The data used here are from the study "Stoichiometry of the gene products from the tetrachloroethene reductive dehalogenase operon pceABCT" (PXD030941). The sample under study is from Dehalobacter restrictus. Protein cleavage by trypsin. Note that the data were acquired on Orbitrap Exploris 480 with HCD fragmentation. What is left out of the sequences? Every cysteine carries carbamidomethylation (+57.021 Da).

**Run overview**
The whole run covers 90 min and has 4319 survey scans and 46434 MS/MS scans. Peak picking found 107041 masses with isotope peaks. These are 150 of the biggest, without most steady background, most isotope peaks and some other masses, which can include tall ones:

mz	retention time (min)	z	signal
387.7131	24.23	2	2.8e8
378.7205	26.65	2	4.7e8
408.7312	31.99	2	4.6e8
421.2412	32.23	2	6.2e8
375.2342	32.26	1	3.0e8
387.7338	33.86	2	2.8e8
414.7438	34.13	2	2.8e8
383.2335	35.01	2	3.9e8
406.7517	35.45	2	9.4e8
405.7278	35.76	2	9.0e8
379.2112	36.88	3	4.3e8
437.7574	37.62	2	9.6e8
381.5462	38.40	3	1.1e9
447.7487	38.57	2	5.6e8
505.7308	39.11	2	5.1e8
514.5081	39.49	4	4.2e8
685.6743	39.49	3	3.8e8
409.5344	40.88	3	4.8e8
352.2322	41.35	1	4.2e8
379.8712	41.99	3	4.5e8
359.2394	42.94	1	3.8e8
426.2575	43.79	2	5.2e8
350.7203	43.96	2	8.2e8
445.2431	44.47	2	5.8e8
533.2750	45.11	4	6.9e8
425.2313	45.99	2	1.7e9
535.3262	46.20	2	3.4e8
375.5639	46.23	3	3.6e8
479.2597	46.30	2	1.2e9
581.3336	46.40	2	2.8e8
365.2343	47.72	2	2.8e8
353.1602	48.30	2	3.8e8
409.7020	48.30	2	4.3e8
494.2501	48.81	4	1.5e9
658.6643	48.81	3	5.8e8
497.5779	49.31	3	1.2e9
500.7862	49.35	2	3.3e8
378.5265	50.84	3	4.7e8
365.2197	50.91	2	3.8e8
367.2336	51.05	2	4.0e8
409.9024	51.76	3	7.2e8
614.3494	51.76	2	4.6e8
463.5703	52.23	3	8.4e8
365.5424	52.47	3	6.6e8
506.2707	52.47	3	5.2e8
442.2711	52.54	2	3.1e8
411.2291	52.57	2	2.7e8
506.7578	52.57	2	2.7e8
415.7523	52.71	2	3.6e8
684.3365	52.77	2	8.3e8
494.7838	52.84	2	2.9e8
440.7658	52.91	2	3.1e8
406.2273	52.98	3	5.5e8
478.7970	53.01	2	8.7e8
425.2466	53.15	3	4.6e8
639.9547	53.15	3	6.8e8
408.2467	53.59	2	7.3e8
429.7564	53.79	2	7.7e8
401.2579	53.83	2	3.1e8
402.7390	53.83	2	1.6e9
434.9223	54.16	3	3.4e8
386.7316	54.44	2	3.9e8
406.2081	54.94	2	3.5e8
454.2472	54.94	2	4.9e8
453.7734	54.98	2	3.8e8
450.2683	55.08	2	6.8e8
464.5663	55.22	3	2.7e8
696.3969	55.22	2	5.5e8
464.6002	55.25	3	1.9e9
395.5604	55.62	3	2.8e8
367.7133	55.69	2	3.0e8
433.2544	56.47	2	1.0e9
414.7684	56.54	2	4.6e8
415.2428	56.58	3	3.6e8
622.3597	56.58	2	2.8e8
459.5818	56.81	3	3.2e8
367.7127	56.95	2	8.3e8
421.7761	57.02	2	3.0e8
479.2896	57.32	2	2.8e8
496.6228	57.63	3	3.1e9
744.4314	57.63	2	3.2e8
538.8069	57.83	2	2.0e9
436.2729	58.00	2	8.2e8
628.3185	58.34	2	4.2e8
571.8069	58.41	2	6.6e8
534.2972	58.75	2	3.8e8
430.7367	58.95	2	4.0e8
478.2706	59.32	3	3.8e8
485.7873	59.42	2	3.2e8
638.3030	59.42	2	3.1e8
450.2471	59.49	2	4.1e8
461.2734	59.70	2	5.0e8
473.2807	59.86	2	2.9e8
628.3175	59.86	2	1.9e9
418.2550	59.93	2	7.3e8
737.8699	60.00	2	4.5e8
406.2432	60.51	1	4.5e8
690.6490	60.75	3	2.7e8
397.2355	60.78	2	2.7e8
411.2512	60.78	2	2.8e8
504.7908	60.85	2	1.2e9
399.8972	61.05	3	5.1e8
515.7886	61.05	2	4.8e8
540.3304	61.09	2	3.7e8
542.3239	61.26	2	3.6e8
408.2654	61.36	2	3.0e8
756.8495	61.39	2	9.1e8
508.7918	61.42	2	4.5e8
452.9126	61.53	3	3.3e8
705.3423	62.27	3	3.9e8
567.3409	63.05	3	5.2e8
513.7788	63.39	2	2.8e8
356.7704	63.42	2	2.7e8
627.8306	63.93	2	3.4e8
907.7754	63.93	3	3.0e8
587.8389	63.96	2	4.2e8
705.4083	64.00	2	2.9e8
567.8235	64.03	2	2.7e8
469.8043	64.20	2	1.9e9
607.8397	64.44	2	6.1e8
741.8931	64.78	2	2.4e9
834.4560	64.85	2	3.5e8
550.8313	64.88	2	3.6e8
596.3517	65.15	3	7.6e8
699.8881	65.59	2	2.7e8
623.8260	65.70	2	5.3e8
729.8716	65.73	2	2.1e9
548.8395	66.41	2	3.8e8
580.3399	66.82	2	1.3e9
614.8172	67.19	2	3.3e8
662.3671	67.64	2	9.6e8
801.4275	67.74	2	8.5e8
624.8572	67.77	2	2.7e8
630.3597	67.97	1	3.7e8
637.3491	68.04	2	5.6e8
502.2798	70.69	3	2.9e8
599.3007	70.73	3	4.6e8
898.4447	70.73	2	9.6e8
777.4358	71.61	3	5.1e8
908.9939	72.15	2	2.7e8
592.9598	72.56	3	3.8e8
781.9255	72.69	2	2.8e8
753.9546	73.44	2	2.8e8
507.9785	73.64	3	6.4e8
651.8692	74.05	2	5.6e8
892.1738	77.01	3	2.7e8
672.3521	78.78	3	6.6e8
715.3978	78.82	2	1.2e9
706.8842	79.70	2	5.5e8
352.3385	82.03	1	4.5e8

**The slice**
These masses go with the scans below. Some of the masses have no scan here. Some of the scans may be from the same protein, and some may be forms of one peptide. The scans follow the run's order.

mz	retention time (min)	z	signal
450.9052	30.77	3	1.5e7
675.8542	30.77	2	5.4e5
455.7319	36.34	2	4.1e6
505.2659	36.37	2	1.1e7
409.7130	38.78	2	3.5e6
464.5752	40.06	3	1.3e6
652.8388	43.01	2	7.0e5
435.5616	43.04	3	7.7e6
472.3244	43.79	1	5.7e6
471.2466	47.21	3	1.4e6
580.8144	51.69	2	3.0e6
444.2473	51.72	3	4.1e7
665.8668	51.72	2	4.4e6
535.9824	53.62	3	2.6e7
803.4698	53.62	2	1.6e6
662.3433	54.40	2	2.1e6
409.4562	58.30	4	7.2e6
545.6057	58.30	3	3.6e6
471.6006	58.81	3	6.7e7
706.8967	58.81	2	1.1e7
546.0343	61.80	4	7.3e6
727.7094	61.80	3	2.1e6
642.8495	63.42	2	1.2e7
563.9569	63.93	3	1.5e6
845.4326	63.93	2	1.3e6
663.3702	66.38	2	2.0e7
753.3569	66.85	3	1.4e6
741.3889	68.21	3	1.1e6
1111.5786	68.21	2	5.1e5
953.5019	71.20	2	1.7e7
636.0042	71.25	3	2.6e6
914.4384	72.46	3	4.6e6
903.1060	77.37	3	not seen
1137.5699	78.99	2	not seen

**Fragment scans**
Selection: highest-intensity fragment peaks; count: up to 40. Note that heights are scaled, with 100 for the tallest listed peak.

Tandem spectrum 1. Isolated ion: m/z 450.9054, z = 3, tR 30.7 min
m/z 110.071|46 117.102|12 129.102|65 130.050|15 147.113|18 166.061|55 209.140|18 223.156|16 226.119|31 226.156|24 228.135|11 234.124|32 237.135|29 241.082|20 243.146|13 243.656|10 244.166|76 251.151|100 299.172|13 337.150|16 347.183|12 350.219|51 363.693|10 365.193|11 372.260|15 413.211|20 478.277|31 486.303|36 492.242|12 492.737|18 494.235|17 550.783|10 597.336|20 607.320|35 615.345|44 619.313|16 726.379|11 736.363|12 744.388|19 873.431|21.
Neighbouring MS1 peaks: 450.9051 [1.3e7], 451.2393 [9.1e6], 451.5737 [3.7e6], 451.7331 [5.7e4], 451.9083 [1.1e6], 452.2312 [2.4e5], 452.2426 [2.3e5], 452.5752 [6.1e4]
ID: IHVQEEENKPK (0.99)
Source protein: Aspartokinase (dapG, A0A857DH77)
Fragment assignments: y1 = 147.113; y2 = 244.166; y3 = 372.260; y4 = 486.303; y4 2+ = 243.656; y5 = 615.345; y6 = 744.388; y7 = 873.431; y9 2+ = 550.783; y10 2+ = 619.313; y10 3+ = 413.211; b2 = 251.151; b3 = 350.219; b4 = 478.277; b5 = 607.320; b6 = 736.363; y1-H2O = 129.102; y2-H2O = 226.156; y5-H2O = 597.336; y5-H2O 2+ = 299.172; y6-H2O = 726.379; y6-H2O 2+ = 363.693; y8-H2O 2+ = 492.242; y8-NH3 2+ = 492.737; a2 = 223.156; internal HV-CO = 209.140; internal VQ = 228.135; internal HV = 237.135; internal NK = 243.146; internal HVQ = 365.193; internal HVQE = 494.235; immonium H = 110.071

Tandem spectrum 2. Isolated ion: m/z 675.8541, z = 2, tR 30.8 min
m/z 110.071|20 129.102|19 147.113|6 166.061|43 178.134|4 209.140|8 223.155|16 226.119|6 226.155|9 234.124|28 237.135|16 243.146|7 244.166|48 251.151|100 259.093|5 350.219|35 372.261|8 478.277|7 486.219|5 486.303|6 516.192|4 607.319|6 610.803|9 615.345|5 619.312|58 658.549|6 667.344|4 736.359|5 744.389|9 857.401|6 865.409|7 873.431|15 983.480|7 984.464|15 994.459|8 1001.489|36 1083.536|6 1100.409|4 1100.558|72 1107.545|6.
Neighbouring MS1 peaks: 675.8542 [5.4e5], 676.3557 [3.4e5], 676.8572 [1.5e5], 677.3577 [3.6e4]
The same neutral mass as scan 1, in a different charge state and at about the same time. Shared peaks include that scan's y1, y2, y3, y4, y5, y6, y7 and y10 2+.
ID: IHVQEEENKPK (0.99)
Source protein: Aspartokinase (dapG, A0A857DH77)
Fragment assignments: y1 = 147.113; y2 = 244.166; y3 = 372.261; y4 = 486.303; y5 = 615.345; y6 = 744.389; y7 = 873.431; y8 = 1001.489; y9 = 1100.558; y10 2+ = 619.312; b2 = 251.151; b3 = 350.219; b4 = 478.277; b5 = 607.319; b6 = 736.359; b7 = 865.409; b9 = 1107.545; y1-H2O = 129.102; y2-H2O = 226.155; y8-H2O = 983.480; y8-NH3 = 984.464; y9-NH3 = 1083.536; y10-NH3 2+ = 610.803; a2 = 223.155; prec-NH3 2+ = 667.344; internal HV-CO = 209.140; internal HV = 237.135; internal NK = 243.146; internal EE = 259.093; internal VQEE = 486.219; internal QEEE = 516.192; immonium H = 110.071

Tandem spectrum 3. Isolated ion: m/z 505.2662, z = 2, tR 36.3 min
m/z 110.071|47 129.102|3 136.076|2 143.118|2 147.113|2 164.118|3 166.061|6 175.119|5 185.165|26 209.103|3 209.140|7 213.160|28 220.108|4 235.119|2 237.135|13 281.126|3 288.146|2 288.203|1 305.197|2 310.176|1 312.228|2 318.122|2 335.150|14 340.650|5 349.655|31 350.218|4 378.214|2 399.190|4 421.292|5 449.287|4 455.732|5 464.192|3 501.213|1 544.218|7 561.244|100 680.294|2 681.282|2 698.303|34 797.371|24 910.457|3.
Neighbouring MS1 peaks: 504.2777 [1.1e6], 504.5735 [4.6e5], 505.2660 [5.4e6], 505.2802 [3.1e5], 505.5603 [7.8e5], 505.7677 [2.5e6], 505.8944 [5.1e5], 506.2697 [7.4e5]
ID: VLVHPECR (0.99)
Source protein: Quinolinate synthase (nadA, A0A857DM01)
Fragment assignments: y1 = 175.119; y2 = 335.150; y3 = 464.192; y4 = 561.244; y4 2+ = 281.126; y5 = 698.303; y5 2+ = 349.655; y6 = 797.371; y6 2+ = 399.190; y7 = 910.457; y7 2+ = 455.732; b2 = 213.160; b3 = 312.228; b4 = 449.287; y2-NH3 = 318.122; y4-NH3 = 544.218; y5-H2O = 680.294; y5-NH3 = 681.282; y5-H2O 2+ = 340.650; a2 = 185.165; a4 = 421.292; internal VH-CO = 209.140; internal HP = 235.119; internal VH = 237.135; internal LVH = 350.218; immonium H = 110.071

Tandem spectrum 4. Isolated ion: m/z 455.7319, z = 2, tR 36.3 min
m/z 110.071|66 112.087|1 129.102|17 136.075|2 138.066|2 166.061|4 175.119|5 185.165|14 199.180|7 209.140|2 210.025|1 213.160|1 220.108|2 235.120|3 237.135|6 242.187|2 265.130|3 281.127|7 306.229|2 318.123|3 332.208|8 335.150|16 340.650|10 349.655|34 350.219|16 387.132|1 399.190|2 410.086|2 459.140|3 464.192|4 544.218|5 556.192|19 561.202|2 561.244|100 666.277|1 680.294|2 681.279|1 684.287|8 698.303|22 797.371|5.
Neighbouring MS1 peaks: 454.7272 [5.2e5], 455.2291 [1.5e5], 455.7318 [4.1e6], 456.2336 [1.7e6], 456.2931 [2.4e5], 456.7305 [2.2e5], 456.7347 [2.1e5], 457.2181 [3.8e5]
Relative to scan 3, the neutral mass is about 99.07 Da lighter. Shared peaks include that scan's y2, y3, y4, y4 2+, y5, y5 2+, y6 and y6 2+. Moved by the same mass: that scan's b3 to 213.160 (b2 here), b4 to 350.219 (b3 here).
ID: LVHPECR (0.99)
Source protein: Quinolinate synthase (nadA, A0A857DM01)
Fragment assignments: y1 = 175.119; y2 = 335.150; y3 = 464.192; y4 = 561.244; y4 2+ = 281.127; y5 = 698.303; y5 2+ = 349.655; y6 = 797.371; y6 2+ = 399.190; b2 = 213.160; b3 = 350.219; y2-NH3 = 318.123; y4-NH3 = 544.218; y5-H2O = 680.294; y5-NH3 = 681.279; y5-H2O 2+ = 340.650; b3-H2O = 332.208; a2 = 185.165; internal VH-CO = 209.140; internal HP = 235.120; internal VH = 237.135; internal PEC = 387.132; immonium H = 110.071; immonium R-NH3 = 112.087

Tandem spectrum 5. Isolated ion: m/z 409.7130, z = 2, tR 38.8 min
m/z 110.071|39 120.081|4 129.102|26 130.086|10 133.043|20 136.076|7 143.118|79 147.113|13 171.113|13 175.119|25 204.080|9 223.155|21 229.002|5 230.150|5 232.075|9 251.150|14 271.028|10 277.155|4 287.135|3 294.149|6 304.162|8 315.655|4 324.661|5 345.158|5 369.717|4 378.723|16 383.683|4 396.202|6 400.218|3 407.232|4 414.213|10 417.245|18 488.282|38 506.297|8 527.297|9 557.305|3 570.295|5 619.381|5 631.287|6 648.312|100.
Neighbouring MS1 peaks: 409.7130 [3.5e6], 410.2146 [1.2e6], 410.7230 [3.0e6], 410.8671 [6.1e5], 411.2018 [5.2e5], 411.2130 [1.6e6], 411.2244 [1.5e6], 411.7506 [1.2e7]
ID: AVCALER (0.99)
Source protein: Quinolinate synthase (nadA, A0A857DM01)
Fragment assignments: y1 = 175.119; y2 = 304.162; y3 = 417.245; y4 = 488.282; y5 = 648.312; y5 2+ = 324.661; b2 = 171.113; y2-NH3 = 287.135; y3-NH3 = 400.218; y5-NH3 = 631.287; y5-H2O 2+ = 315.655; a2 = 143.118; internal CA-CO = 204.080; internal CA = 232.075; internal CAL = 345.158; immonium C(cam) = 133.043

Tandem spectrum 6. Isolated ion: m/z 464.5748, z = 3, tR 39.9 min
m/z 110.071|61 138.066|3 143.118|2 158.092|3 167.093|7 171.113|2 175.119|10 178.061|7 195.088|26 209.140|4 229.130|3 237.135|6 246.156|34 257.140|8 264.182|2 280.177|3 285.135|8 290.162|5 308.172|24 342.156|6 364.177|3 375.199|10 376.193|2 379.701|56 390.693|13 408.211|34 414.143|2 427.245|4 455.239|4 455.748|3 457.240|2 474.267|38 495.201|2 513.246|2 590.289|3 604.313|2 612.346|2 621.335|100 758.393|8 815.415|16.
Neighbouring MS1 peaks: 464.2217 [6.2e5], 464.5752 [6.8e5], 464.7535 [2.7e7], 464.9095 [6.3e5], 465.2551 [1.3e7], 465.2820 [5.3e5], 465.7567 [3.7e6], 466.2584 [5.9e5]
ID: EHM(ox)VPAVQSLHK (0.60)
Source protein: Aspartokinase (dapG, A0A857DH77), if the peptide is right
Fragment assignments: y5 = 612.346; b3 = 414.143; b7 2+ = 390.693; b4-H2O = 495.201; immonium H = 110.071
Likely interfering peptide: IGHFVEAR [z=2] - b2 = 171.113; y1 = 175.119; y2 = 246.156; b3 = 308.172; y3 = 375.199; b4 = 455.239; y4 = 474.267; y5 = 621.335; y6 = 758.393; y7 = 815.415

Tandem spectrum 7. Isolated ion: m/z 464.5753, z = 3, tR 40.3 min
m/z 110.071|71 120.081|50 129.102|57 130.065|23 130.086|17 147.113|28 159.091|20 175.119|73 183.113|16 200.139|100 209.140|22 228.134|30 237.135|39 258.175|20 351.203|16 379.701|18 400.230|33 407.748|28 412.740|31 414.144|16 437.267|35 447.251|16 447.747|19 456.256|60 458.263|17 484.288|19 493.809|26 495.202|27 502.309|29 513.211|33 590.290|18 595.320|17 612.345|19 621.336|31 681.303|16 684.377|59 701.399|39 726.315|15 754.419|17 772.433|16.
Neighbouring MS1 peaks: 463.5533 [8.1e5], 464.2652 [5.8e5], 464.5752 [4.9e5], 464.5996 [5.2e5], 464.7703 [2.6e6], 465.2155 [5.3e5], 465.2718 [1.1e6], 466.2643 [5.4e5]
ID: EHM(ox)VPAVQSLHK (0.99)
Source protein: Aspartokinase (dapG, A0A857DH77)
Fragment assignments: y1 = 147.113; y4 = 484.288; y5 = 612.345; b3 = 414.144; b4 = 513.211; b6 = 681.303; y1-H2O = 129.102; y1-NH3 = 130.086; y5-NH3 = 595.320; b4-H2O = 495.202; immonium H = 110.071

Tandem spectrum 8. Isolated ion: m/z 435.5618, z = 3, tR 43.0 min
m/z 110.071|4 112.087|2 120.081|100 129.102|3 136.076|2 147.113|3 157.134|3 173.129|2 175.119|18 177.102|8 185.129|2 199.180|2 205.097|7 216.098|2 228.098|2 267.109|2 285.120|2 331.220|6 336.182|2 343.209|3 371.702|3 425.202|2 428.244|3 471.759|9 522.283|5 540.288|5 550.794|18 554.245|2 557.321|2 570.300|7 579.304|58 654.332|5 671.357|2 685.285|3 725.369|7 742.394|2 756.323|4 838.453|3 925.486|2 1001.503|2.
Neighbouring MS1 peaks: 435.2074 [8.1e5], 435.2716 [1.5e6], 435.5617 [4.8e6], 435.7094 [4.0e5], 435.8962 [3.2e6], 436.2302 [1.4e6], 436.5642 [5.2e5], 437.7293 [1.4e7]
ID: FGGTSLANPERR (0.99)
Source protein: Aspartokinase (dapG, A0A857DH77)
Fragment assignments: y1 = 175.119; y2 = 331.220; y4 = 557.321; y5 = 671.357; y5 2+ = 336.182; y6 = 742.394; y6 2+ = 371.702; y7 2+ = 428.244; y8 2+ = 471.759; y9 2+ = 522.283; y10 2+ = 550.794; y11 2+ = 579.304; b2 = 205.097; y4-NH3 = 540.288; y5-NH3 = 654.332; y6-NH3 = 725.369; y7-NH3 = 838.453; y8-NH3 = 925.486; y11-H2O 2+ = 570.300; a2 = 177.102; internal LA-CO = 157.134; internal LA = 185.129; internal GGT = 216.098; immonium R-NH3 = 112.087; immonium F = 120.081

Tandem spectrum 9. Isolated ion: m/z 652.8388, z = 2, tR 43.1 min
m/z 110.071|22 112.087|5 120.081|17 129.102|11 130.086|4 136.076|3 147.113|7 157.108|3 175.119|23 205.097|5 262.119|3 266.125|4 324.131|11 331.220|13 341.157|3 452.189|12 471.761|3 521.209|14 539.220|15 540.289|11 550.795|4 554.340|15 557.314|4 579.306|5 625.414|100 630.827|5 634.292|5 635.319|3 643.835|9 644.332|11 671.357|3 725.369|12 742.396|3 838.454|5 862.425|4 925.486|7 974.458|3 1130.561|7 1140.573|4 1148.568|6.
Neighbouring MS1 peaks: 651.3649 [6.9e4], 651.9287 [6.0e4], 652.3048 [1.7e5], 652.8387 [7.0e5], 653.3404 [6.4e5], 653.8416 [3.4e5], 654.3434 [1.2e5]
Same neutral mass as scan 8, at another charge and at about the same time. Shared peaks include that scan's y1, y2, y4, y5, y6, y8 2+, y10 2+ and y11 2+.
ID: FGGTSLANPERR (0.99)
Source protein: Aspartokinase (dapG, A0A857DH77)
Fragment assignments: y1 = 175.119; y2 = 331.220; y4 = 557.314; y5 = 671.357; y6 = 742.396; y8 2+ = 471.761; y10 2+ = 550.795; y11 2+ = 579.306; b2 = 205.097; b3 = 262.119; b10 = 974.458; b11 = 1130.561; y1-H2O = 157.108; y4-NH3 = 540.289; y6-NH3 = 725.369; y7-NH3 = 838.454; y8-NH3 = 925.486; y11-NH3 = 1140.573; prec-H2O 2+ = 643.835; prec-NH3 2+ = 644.332; immonium R-NH3 = 112.087; immonium F = 120.081

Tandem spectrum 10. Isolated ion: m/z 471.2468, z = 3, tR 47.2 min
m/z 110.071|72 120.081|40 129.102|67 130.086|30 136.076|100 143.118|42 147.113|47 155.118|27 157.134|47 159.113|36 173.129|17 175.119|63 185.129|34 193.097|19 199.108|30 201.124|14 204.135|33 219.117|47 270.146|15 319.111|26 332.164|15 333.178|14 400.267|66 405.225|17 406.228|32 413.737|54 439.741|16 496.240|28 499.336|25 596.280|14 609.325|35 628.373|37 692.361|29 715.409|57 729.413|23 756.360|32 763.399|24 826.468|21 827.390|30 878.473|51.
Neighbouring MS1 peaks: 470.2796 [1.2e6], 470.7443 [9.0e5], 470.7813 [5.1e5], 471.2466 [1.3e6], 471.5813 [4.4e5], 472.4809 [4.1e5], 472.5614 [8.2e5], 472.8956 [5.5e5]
ID: M(ox)VSSIYSEVPKR (0.99)
Source protein: Aspartokinase (dapG, A0A857DH77)
Fragment assignments: y1 = 175.119; y3 = 400.267; y4 = 499.336; y5 = 628.373; y6 = 715.409; y7 = 878.473; y7 2+ = 439.741; b3-CH4SO = 270.146; a2 = 219.117; immonium Y = 136.076

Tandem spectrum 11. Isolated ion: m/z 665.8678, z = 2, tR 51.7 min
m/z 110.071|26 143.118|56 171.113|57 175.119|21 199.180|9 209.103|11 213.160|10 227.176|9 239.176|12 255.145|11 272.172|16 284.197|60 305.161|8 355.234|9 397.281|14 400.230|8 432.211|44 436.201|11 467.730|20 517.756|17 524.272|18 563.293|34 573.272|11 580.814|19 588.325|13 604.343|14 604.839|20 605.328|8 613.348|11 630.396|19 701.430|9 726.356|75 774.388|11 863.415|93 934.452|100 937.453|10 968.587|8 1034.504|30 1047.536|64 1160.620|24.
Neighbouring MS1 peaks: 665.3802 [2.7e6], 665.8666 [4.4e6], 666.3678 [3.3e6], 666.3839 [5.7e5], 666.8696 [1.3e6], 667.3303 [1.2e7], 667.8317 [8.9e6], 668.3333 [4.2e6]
ID: AVILAHYYQPR (0.99)
Source protein: Quinolinate synthase (nadA, A0A857DM01)
Fragment assignments: y1 = 175.119; y2 = 272.172; y3 = 400.230; y4 = 563.293; y5 = 726.356; y6 = 863.415; y6 2+ = 432.211; y7 = 934.452; y7 2+ = 467.730; y8 = 1047.536; y8 2+ = 524.272; y9 = 1160.620; y9 2+ = 580.814; b2 = 171.113; b3 = 284.197; b4 = 397.281; y2-NH3 = 255.145; a2 = 143.118; internal IL-CO = 199.180; internal AH = 209.103; internal VI = 213.160; internal IL = 227.176; immonium H = 110.071

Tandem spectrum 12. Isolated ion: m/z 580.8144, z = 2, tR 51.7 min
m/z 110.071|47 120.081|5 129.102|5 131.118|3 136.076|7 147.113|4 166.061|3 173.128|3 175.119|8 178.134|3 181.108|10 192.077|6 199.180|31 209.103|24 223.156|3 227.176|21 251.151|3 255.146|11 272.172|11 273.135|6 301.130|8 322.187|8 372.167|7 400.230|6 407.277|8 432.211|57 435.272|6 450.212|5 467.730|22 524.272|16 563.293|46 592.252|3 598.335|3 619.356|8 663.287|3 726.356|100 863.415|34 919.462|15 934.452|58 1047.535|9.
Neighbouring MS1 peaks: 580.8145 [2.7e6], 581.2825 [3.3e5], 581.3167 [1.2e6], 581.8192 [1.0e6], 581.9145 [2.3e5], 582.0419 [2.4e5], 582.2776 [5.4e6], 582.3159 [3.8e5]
Relative to scan 11, the neutral mass is about 170.11 Da lighter. Shared peaks include scan 11's y4, y5, y6, y6 2+, y7, y7 2+, y8 and y8 2+. Shifted by that mass: that scan's b4 to 227.176 (b2 here).
ID: ILAHYYQPR (0.99)
Source protein: Quinolinate synthase (nadA, A0A857DM01)
Fragment assignments: y1 = 175.119; y2 = 272.172; y3 = 400.230; y4 = 563.293; y5 = 726.356; y6 = 863.415; y6 2+ = 432.211; y7 = 934.452; y7 2+ = 467.730; y8 = 1047.535; y8 2+ = 524.272; b2 = 227.176; b4 = 435.272; b5 = 598.335; y2-NH3 = 255.146; a2 = 199.180; a4 = 407.277; internal AH-CO = 181.108; internal AH = 209.103; internal HY-CO = 273.135; internal HY = 301.130; internal LAH = 322.187; internal AHY = 372.167; internal HYYQ = 592.252; immonium H = 110.071; immonium Y = 136.076

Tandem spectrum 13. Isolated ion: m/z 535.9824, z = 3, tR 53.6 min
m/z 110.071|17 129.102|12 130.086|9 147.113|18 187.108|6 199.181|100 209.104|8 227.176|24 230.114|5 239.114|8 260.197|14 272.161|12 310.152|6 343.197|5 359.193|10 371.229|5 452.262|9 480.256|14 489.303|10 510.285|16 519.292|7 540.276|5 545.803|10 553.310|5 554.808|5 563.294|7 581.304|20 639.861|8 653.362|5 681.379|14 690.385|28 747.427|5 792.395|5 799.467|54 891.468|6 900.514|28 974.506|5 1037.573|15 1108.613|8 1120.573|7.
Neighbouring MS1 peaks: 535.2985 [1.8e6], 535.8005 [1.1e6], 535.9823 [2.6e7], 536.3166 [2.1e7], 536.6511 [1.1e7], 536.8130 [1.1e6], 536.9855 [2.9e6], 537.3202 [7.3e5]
ID: IITGIAHTPNVTQIK (0.99)
Source protein: Aspartokinase (dapG, A0A857DH77)
Fragment assignments: y1 = 147.113; y2 = 260.197; y4 = 489.303; y7 = 799.467; y8 = 900.514; y9 = 1037.573; y9 2+ = 519.292; y10 = 1108.613; y10 2+ = 554.808; y12 2+ = 639.861; y13 2+ = 690.385; b2 = 227.176; y1-H2O = 129.102; y1-NH3 = 130.086; y3-NH3 = 371.229; y6-NH3 2+ = 343.197; y9-H2O 2+ = 510.285; y10-H2O 2+ = 545.803; y13-H2O 2+ = 681.379; a2 = 199.181; internal AH = 209.104; internal TQ = 230.114; internal HT = 239.114; internal ITG = 272.161; internal AHT = 310.152; internal PNVTQ = 540.276; internal PNVTQI = 653.362; immonium H = 110.071

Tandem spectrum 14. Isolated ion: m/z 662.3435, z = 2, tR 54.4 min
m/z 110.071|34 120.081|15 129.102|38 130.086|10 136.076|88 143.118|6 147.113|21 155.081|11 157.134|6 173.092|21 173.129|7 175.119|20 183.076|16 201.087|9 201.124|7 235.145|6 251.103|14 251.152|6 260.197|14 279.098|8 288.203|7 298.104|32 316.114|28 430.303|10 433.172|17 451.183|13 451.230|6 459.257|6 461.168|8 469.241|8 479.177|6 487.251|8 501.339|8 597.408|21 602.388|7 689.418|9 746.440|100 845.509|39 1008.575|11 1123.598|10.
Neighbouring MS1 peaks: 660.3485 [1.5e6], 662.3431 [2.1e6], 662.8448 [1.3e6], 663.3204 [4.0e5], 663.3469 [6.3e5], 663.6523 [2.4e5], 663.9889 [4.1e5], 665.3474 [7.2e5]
ID: EADYVGSTAGIIK (0.99)
Source protein: Quinolinate synthase (nadA, A0A857DM01)
Fragment assignments: y1 = 147.113; y2 = 260.197; y4 = 430.303; y5 = 501.339; y6 = 602.388; y7 = 689.418; y8 = 746.440; y9 = 845.509; y10 = 1008.575; y11 = 1123.598; b2 = 201.087; b3 = 316.114; b4 = 479.177; y1-H2O = 129.102; y1-NH3 = 130.086; b2-H2O = 183.076; b3-H2O = 298.104; b4-H2O = 461.168; a2 = 173.092; a4 = 451.183; internal DY-CO = 251.103; internal DY = 279.098; immonium Y = 136.076

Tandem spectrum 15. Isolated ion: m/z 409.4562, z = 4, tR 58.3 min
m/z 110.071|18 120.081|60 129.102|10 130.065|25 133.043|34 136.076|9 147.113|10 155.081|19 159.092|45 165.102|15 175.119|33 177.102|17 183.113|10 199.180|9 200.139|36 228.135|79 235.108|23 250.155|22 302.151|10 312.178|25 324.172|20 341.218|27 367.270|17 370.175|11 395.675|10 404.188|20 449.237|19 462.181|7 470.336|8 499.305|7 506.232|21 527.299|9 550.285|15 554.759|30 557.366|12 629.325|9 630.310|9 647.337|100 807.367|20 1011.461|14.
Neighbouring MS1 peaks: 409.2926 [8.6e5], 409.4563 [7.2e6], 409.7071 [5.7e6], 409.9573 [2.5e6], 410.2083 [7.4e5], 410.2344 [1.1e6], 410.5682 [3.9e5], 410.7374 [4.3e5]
ID: INLWPGFCPTHHR (0.99)
Source protein: Quinolinate synthase (nadA, A0A857DM01)
Fragment assignments: y1 = 175.119; y2 = 312.178; y3 = 449.237; y4 = 550.285; y5 = 647.337; y5 2+ = 324.172; y6 = 807.367; y6 2+ = 404.188; y8 = 1011.461; y8 2+ = 506.232; y9 2+ = 554.759; y9 3+ = 370.175; b2 = 228.135; b3 = 341.218; b4 = 527.299; y5-H2O = 629.325; y5-NH3 = 630.310; y6-NH3 2+ = 395.675; a2 = 200.139; a4 = 499.305; internal PG = 155.081; internal PGF = 302.151; internal PGFC = 462.181; immonium H = 110.071; immonium F = 120.081; immonium C(cam) = 133.043; immonium W = 159.092

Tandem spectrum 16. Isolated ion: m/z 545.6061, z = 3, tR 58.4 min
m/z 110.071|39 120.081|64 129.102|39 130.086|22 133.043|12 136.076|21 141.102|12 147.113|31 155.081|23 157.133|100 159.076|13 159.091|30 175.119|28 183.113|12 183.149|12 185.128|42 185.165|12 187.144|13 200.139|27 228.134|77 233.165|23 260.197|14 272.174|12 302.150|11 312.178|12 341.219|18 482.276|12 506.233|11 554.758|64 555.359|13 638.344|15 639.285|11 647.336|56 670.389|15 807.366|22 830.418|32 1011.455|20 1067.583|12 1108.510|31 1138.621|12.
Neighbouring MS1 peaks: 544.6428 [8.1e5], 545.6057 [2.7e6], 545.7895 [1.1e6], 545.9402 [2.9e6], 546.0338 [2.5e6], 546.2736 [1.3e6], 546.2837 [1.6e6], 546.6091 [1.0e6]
Same neutral mass as scan 15, at another charge and at about the same time. Shared peaks include scan 15's b3, y1, y2, y5, y6, y8, y8 2+ and y9 2+.
ID: INLWPGFCPTHHR (0.99)
Source protein: Quinolinate synthase (nadA, A0A857DM01)
Fragment assignments: y1 = 175.119; y2 = 312.178; y5 = 647.336; y6 = 807.366; y8 = 1011.455; y8 2+ = 506.233; y9 = 1108.510; y9 2+ = 554.758; b2 = 228.134; b3 = 341.219; y10-NH3 2+ = 639.285; a2 = 200.139; internal PG = 155.081; internal PGF = 302.150; immonium H = 110.071; immonium F = 120.081; immonium C(cam) = 133.043; immonium W = 159.091

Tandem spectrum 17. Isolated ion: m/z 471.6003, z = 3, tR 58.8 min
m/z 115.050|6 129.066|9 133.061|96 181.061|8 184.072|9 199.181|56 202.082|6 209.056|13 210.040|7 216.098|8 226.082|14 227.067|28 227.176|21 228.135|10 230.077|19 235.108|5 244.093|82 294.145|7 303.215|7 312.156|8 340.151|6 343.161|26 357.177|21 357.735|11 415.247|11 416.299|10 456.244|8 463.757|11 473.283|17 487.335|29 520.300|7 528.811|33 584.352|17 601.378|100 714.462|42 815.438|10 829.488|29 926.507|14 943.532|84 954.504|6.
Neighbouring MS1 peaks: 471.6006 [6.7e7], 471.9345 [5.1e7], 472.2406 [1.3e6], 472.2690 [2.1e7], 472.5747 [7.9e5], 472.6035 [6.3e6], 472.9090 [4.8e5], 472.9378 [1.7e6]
ID: DQLINDINALRK (0.99)
Source protein: Quinolinate synthase (nadA, A0A857DM01)
Fragment assignments: y2 = 303.215; y3 = 416.299; y4 = 487.335; y5 = 601.378; y6 = 714.462; y6 2+ = 357.735; y7 = 829.488; y7 2+ = 415.247; y8 = 943.532; y9 2+ = 528.811; b2 = 244.093; b3 = 357.177; y5-NH3 = 584.352; y8-NH3 = 926.507; y8-NH3 2+ = 463.757; y9-NH3 2+ = 520.300; b2-H2O = 226.082; b2-NH3 = 227.067; b3-NH3 = 340.151; a2 = 216.098; internal LI-CO = 199.181; internal ND-CO = 202.082; internal LI = 227.176; internal IN = 228.135; internal ND = 230.077; internal IND = 343.161; internal LIND = 456.244

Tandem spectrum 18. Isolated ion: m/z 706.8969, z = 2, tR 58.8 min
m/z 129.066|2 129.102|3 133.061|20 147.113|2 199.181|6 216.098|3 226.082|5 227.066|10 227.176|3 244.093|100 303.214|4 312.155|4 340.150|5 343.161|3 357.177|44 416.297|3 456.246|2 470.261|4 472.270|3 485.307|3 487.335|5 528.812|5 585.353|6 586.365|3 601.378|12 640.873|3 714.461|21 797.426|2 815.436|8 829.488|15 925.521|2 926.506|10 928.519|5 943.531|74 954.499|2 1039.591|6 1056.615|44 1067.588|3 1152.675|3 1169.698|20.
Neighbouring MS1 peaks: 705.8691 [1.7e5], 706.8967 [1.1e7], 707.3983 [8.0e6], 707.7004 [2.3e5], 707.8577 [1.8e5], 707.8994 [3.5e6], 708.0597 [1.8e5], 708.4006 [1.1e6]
Same neutral mass as scan 17, at another charge and at about the same time. Shared peaks include that scan's y2, y3, y4, y5, y6, y7, y8 and y9 2+.
ID: DQLINDINALRK (0.99)
Source protein: Quinolinate synthase (nadA, A0A857DM01)
Fragment assignments: y1 = 147.113; y2 = 303.214; y3 = 416.297; y4 = 487.335; y5 = 601.378; y6 = 714.461; y7 = 829.488; y8 = 943.531; y8 2+ = 472.270; y9 = 1056.615; y9 2+ = 528.812; y10 = 1169.698; y10 2+ = 585.353; b2 = 244.093; b3 = 357.177; b4 = 470.261; y1-H2O = 129.102; y8-H2O = 925.521; y8-NH3 = 926.506; y9-NH3 = 1039.591; y10-NH3 = 1152.675; y11-NH3 2+ = 640.873; b2-H2O = 226.082; b2-NH3 = 227.066; b3-NH3 = 340.150; a2 = 216.098; internal LI-CO = 199.181; internal LI = 227.176; internal IND = 343.161; internal LIND = 456.246

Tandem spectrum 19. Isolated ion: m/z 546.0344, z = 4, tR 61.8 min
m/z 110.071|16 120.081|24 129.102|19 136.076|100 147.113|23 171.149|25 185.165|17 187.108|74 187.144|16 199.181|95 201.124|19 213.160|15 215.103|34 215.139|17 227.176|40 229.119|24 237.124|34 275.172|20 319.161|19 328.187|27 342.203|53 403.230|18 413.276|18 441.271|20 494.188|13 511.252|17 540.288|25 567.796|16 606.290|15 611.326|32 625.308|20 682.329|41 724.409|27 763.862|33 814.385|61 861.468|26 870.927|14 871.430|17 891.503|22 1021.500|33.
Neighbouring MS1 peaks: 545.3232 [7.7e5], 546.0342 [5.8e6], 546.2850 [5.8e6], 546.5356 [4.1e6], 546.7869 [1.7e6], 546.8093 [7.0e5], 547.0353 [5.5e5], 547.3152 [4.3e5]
ID: ILDVITYNDICHLAHQGAK (0.99)
Source protein: Aspartokinase (dapG, A0A857DH77)
Fragment assignments: y1 = 147.113; y3 = 275.172; y4 = 403.230; y5 = 540.288; y6 = 611.326; y7 = 724.409; y8 = 861.468; y9 = 1021.500; y9 2+ = 511.252; y10 2+ = 567.796; y11 2+ = 625.308; y12 2+ = 682.329; y13 2+ = 763.862; y14 2+ = 814.385; y15 2+ = 870.927; b2 = 227.176; b3 = 342.203; b4 = 441.271; y1-H2O = 129.102; y2-NH3 = 201.124; a2 = 199.181; a4 = 413.276; internal VI-CO = 185.165; internal DV-CO = 187.108; internal IT-CO = 187.144; internal VI = 213.160; internal DV = 215.103; internal IT = 215.139; internal LD = 229.119; internal LDV = 328.187; internal TYND = 494.188; immonium H = 110.071; immonium Y = 136.076; y15 2+ isotope = 871.430

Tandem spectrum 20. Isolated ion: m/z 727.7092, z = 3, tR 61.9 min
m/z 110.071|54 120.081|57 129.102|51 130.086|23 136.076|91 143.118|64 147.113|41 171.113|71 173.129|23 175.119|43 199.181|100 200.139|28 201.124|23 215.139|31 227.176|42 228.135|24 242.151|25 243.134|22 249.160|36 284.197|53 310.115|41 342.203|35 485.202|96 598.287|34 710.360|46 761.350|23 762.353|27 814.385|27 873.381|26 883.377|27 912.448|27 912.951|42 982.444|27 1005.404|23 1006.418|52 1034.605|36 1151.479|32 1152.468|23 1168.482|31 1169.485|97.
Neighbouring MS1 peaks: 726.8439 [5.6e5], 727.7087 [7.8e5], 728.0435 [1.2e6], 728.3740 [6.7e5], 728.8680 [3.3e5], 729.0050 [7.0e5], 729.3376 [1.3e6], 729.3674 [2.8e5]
Same neutral mass as scan 19, in a different charge state and at about the same time. Recurring here: scan 19's b2, b3, y1 and y14 2+.
ID: ILDVITYNDICHLAHQGAK (0.60)
Source protein: Aspartokinase (dapG, A0A857DH77), if the peptide is right
Fragment assignments: y1 = 147.113; y14 2+ = 814.385; b2 = 227.176; b3 = 342.203; y1-H2O = 129.102; y1-NH3 = 130.086; y2-H2O = 200.139; y2-NH3 = 201.124; a2 = 199.181; immonium H = 110.071; immonium Y = 136.076

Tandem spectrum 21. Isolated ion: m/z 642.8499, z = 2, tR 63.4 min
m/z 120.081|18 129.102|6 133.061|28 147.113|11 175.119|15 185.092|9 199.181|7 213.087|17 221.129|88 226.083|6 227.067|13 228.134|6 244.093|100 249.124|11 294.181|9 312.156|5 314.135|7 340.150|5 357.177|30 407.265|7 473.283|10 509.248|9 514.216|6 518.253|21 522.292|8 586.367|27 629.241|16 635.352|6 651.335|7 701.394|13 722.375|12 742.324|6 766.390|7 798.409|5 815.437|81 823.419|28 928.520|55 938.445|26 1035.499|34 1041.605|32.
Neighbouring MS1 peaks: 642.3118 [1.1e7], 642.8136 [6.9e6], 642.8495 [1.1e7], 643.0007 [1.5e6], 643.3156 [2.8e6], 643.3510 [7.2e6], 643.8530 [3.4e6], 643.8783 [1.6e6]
Relative to scan 17, this peptide measures about 128.09 Da lighter. Shared peaks include that scan's b2 and b3. Shifted by that mass: that scan's y2 to 175.119 (y1 here), y5 to 473.283 (y4 here), y6 to 586.367 (y5 here), y7 to 701.394 (y6 here), y8 to 815.437 (y7 here).
ID: DQLINDINALR (0.99)
Source protein: Quinolinate synthase (nadA, A0A857DM01)
Fragment assignments: y1 = 175.119; y4 = 473.283; y5 = 586.367; y6 = 701.394; y7 = 815.437; y8 = 928.520; y9 = 1041.605; b2 = 244.093; b3 = 357.177; y7-NH3 = 798.409; b2-H2O = 226.083; b2-NH3 = 227.067; b3-NH3 = 340.150; internal IN = 228.134
Likely interfering peptide: TFPDTAEDLFK [z=2] - y1 = 147.113; b2 = 249.124; y2 = 294.181; y3 = 407.265; y4 = 522.292; y5 = 651.335; y6 = 722.375; y7 = 823.419; y8 = 938.445; y9 = 1035.499

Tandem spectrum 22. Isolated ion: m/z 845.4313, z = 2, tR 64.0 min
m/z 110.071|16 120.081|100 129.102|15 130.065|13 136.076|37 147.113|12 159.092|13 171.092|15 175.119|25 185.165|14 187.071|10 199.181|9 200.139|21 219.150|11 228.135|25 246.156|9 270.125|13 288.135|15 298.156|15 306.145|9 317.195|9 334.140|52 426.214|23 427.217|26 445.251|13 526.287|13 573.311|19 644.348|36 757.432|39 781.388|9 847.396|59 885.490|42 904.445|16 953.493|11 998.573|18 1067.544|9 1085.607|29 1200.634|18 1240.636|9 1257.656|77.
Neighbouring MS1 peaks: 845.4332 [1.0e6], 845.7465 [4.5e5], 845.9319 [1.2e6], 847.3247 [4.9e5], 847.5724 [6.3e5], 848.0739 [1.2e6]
ID: ADFVGDSLQLAQQAAR (0.99)
Source protein: Quinolinate synthase (nadA, A0A857DM01)
Fragment assignments: y1 = 175.119; y2 = 246.156; y3 = 317.195; y4 = 445.251; y5 = 573.311; y6 = 644.348; y7 = 757.432; y8 = 885.490; y9 = 998.573; y10 = 1085.607; y11 = 1200.634; y12 = 1257.656; b2 = 187.071; b3 = 334.140; y12-NH3 = 1240.636; a3 = 306.145; immonium F = 120.081

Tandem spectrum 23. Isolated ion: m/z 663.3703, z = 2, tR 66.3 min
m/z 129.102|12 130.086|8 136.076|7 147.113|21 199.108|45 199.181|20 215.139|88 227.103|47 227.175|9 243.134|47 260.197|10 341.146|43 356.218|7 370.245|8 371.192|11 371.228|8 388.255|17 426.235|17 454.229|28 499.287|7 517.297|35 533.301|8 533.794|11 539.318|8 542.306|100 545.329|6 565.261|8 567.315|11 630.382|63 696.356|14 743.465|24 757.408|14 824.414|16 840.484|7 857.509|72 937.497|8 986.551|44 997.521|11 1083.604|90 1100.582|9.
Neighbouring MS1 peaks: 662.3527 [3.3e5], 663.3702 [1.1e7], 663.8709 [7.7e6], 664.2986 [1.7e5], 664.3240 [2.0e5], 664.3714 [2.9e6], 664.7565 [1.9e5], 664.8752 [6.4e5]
ID: IEPENILEQLK (0.99)
Source protein: Aspartokinase (dapG, A0A857DH77)
Fragment assignments: y1 = 147.113; y2 = 260.197; y3 = 388.255; y4 = 517.297; y5 = 630.382; y6 = 743.465; y7 = 857.509; y8 = 986.551; y9 = 1083.604; y9 2+ = 542.306; b2 = 243.134; b6 = 696.356; y1-H2O = 129.102; y1-NH3 = 130.086; y3-H2O = 370.245; y3-NH3 = 371.228; y4-H2O = 499.287; y7-NH3 = 840.484; y9-H2O 2+ = 533.301; y9-NH3 2+ = 533.794; b5-H2O = 565.261; a2 = 215.139; internal EP-CO = 199.108; internal IL-CO = 199.181; internal EP = 227.103; internal IL = 227.175; internal PEN = 341.146; internal ILE = 356.218; internal LEQ = 371.192; internal PENI = 454.229; internal PENIL = 567.315

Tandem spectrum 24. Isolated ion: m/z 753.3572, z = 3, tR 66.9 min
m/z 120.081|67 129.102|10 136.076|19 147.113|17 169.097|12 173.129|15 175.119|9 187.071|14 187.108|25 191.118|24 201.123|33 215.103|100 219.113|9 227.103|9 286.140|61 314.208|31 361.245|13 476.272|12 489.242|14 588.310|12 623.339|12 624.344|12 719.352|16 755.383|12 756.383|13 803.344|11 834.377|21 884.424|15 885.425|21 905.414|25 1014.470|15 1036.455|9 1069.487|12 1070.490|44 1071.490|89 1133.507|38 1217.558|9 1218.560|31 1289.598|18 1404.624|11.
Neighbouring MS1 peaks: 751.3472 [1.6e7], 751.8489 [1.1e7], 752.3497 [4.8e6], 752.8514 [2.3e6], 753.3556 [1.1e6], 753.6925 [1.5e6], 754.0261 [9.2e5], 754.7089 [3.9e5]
ID: TVLLPEPSAGCPMADMVEANR (0.99)
Source protein: Quinolinate synthase (nadA, A0A857DM01)
Fragment assignments: y1 = 175.119; y4 = 489.242; y5 = 588.310; y6 = 719.352; y7 = 834.377; y8 = 905.414; y9 = 1036.455; y10 = 1133.507; y15 2+ = 803.344; b2 = 201.123; b3 = 314.208; y20-NH3 2+ = 1070.490; a2 = 173.129

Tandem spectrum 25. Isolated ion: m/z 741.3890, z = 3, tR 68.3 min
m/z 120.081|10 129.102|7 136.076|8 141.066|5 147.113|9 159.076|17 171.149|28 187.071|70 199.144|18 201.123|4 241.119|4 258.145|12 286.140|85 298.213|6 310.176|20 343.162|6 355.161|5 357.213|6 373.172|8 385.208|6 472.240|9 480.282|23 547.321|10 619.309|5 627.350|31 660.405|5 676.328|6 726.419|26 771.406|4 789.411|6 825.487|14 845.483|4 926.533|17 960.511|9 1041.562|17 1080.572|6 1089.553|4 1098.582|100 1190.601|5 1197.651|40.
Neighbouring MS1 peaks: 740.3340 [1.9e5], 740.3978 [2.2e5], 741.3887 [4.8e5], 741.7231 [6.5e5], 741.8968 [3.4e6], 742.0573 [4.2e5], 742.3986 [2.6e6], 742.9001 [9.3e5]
ID: VVVITGFQGMTEN(deam)GQITTLGR (0.90)
Source protein: Aspartokinase (dapG, A0A857DH77)
Fragment assignments: y5 = 547.321; y6 = 660.405; y8 = 845.483; y9 = 960.511; y10 = 1089.553; y11 = 1190.601; b2 = 199.144; b3 = 298.213; a2 = 171.149; immonium F = 120.081

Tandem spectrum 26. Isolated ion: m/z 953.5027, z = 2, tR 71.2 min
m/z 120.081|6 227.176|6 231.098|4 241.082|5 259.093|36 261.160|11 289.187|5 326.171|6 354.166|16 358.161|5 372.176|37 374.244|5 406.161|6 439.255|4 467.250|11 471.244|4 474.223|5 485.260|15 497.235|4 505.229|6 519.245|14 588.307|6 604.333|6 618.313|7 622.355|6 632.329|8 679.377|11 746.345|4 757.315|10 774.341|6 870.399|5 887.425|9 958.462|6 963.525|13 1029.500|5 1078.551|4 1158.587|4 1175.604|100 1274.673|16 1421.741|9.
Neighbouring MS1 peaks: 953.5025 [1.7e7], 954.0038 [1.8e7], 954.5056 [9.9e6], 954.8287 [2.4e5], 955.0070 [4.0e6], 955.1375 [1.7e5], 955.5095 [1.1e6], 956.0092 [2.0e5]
ID: EEILFVPDGNLGGYIAAK (0.99)
Source protein: Quinolinate synthase (nadA, A0A857DM01)
Fragment assignments: y3 = 289.187; y6 = 622.355; y7 = 679.377; y10 = 963.525; y11 = 1078.551; y12 = 1175.604; y12 2+ = 588.307; y13 = 1274.673; y14 = 1421.741; b2 = 259.093; b3 = 372.176; b4 = 485.260; b5 = 632.329; y12-NH3 = 1158.587; b2-H2O = 241.082; b3-H2O = 354.166; b4-H2O = 467.250; a2 = 231.098; a5 = 604.333; internal IL = 227.176; internal LF = 261.160; internal ILF = 374.244; internal PDGNL = 497.235; immonium F = 120.081

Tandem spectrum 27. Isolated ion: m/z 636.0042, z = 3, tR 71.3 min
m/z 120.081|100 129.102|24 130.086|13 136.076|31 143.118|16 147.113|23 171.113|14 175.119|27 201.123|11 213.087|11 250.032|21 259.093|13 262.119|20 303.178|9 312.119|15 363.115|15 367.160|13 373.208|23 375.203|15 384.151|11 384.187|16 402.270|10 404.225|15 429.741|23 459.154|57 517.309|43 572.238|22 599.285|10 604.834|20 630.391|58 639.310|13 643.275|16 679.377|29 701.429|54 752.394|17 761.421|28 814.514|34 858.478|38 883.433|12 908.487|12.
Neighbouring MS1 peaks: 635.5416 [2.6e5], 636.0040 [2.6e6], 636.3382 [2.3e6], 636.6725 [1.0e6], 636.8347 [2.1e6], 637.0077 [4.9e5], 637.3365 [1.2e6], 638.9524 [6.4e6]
ID: LGEGTGAALMFPMVEAALK (0.90)
Source protein: Nicotinate-nucleotide--dimethylbenzimidazole phosphoribosyltransferase (cobT, A0A857DIK5)
Fragment assignments: y1 = 147.113; y4 = 402.270; y6 = 630.391; y7 = 761.421; y8 = 858.478; y8 2+ = 429.741; b2 = 171.113; y1-H2O = 129.102; y1-NH3 = 130.086; b8-H2O = 639.310; b9-H2O = 752.394; b10-H2O = 883.433; a2 = 143.118; internal PMVEAA = 599.285; immonium F = 120.081

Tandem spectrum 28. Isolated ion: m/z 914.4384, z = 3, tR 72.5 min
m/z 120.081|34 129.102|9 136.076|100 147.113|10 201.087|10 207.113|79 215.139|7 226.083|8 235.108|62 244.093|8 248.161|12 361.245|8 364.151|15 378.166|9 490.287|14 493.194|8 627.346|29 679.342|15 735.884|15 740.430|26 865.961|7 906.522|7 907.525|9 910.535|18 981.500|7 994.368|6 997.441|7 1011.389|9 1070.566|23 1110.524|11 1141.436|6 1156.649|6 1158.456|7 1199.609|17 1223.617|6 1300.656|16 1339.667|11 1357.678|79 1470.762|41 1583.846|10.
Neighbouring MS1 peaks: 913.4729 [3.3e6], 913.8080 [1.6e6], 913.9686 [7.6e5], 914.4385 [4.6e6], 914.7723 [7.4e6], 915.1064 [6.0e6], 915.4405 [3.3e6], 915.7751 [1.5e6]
ID: YAENSTDTEFIIGTECGILHELTK (0.99)
Source protein: Quinolinate synthase (nadA, A0A857DM01)
Fragment assignments: y1 = 147.113; y2 = 248.161; y3 = 361.245; y4 = 490.287; y5 = 627.346; y6 = 740.430; y8 = 910.535; y9 = 1070.566; y10 = 1199.609; y11 = 1300.656; y12 = 1357.678; y12 2+ = 679.342; y13 = 1470.762; y13 2+ = 735.884; y14 = 1583.846; y15 2+ = 865.961; b2 = 235.108; b3 = 364.151; b9 = 1011.389; b10 = 1158.456; y1-H2O = 129.102; y12-H2O = 1339.667; b9-NH3 = 994.368; b10-NH3 = 1141.436; a2 = 207.113; internal AE = 201.087; internal LT = 215.139; internal EN-H2O = 226.083; internal EN = 244.093; internal TEF = 378.166; internal DTEF = 493.194; immonium F = 120.081; immonium Y = 136.076

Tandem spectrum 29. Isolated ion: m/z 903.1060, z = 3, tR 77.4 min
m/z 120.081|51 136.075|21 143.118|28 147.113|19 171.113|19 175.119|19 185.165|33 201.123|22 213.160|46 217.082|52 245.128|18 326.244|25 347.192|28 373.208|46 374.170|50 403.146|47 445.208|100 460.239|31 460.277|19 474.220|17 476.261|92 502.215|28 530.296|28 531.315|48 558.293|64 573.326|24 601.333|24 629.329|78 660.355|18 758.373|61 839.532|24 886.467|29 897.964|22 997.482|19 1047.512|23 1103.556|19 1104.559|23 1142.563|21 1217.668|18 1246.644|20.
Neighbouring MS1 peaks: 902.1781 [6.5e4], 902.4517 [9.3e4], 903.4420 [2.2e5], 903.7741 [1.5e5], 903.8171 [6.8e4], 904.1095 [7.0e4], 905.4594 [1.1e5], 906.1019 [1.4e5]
ID: TDADVIVFCGVHFMAESAAILSPEK (0.90)
Source protein: Quinolinate synthase (nadA, A0A857DM01)
Fragment assignments: y1 = 147.113; y3 = 373.208; y4 = 460.239; y5 = 573.326; y12 = 1246.644; y18 2+ = 997.482; y20 2+ = 1103.556; b2 = 217.082; b4 = 403.146; b5 = 502.215; a5 = 474.220; immonium F = 120.081

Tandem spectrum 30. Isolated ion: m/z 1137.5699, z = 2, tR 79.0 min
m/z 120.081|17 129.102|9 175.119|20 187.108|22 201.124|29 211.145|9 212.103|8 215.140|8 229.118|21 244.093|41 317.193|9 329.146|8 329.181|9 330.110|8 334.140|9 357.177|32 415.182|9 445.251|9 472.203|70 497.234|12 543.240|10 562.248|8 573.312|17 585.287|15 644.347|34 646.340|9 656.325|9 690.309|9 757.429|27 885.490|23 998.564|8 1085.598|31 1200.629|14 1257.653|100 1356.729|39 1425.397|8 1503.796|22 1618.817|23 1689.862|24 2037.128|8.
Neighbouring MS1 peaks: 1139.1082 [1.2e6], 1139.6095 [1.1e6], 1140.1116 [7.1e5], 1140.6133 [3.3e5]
Against scan 22, the neutral mass is about 584.28 Da heavier. Recurring here: that scan's y5, y6, y7, y8, y9, y10, y11 and y12.
ID: DIQDIADFVGDSLQLAQQAAR (0.99)
Source protein: Quinolinate synthase (nadA, A0A857DM01)
Fragment assignments: y1 = 175.119; y3 = 317.193; y4 = 445.251; y5 = 573.312; y6 = 644.347; y7 = 757.429; y8 = 885.490; y9 = 998.564; y10 = 1085.598; y11 = 1200.629; y12 = 1257.653; y13 = 1356.729; y14 = 1503.796; y15 = 1618.817; y16 = 1689.862; b2 = 229.118; b3 = 357.177; b4 = 472.203; b5 = 585.287; b6 = 656.325; a2 = 201.124; a3 = 329.181; internal QD = 244.093; internal ADF = 334.140; internal DIAD = 415.182; immonium F = 120.081

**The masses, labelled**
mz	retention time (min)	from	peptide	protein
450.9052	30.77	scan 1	IHVQEEENKPK	dapG
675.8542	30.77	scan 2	IHVQEEENKPK	dapG
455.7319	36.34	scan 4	LVHPECR	nadA
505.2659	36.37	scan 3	VLVHPECR	nadA
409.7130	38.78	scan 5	AVCALER	nadA
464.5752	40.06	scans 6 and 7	EHM(ox)VPAVQSLHK	dapG
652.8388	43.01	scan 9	FGGTSLANPERR	dapG
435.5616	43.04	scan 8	FGGTSLANPERR	dapG
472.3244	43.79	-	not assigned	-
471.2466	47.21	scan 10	M(ox)VSSIYSEVPKR	dapG
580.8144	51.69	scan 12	ILAHYYQPR	nadA
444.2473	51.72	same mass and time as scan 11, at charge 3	AVILAHYYQPR	nadA
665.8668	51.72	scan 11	AVILAHYYQPR	nadA
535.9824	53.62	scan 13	IITGIAHTPNVTQIK	dapG
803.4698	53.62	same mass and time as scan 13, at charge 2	IITGIAHTPNVTQIK	dapG
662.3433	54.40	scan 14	EADYVGSTAGIIK	nadA
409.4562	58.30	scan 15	INLWPGFCPTHHR	nadA
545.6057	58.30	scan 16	INLWPGFCPTHHR	nadA
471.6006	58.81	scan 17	DQLINDINALRK	nadA
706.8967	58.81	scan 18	DQLINDINALRK	nadA
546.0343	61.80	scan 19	ILDVITYNDICHLAHQGAK	dapG
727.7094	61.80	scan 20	ILDVITYNDICHLAHQGAK (uncertain)	dapG, if the peptide is right
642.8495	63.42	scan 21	DQLINDINALR	nadA
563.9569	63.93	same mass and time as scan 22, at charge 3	ADFVGDSLQLAQQAAR	nadA
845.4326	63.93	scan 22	ADFVGDSLQLAQQAAR	nadA
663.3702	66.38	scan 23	IEPENILEQLK	dapG
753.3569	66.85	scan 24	TVLLPEPSAGCPMADMVEANR	nadA
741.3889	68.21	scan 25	VVVITGFQGMTEN(deam)GQITTLGR	dapG
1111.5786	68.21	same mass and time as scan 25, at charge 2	VVVITGFQGMTEN(deam)GQITTLGR	dapG
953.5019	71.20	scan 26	EEILFVPDGNLGGYIAAK	nadA
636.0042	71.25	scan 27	LGEGTGAALMFPMVEAALK	cobT
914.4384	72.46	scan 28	YAENSTDTEFIIGTECGILHELTK	nadA
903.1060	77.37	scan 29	TDADVIVFCGVHFMAESAAILSPEK	nadA
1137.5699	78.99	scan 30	DIQDIADFVGDSLQLAQQAAR	nadA

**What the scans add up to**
- Scans 1, 2, 7, 8, 9, 10, 13, 19, 23 and 25: 8 peptides of Aspartokinase (dapG, A0A857DH77). These scans cover residues 8-19, 58-69, 121-131, 135-155, 196-214, 263-288 and 391-402 of its 408 residues. Scans 6 and 20 may belong here too.
- Scans 3, 4, 5, 11, 12, 14, 15, 16, 17, 18, 21, 22, 24, 26, 28, 29 and 30: 15 peptides of Quinolinate synthase (nadA, A0A857DM01). These scans cover residues 9-20, 24-101, 147-164, 169-181, 199-206, 212-248 and 296-302 of its 307 residues.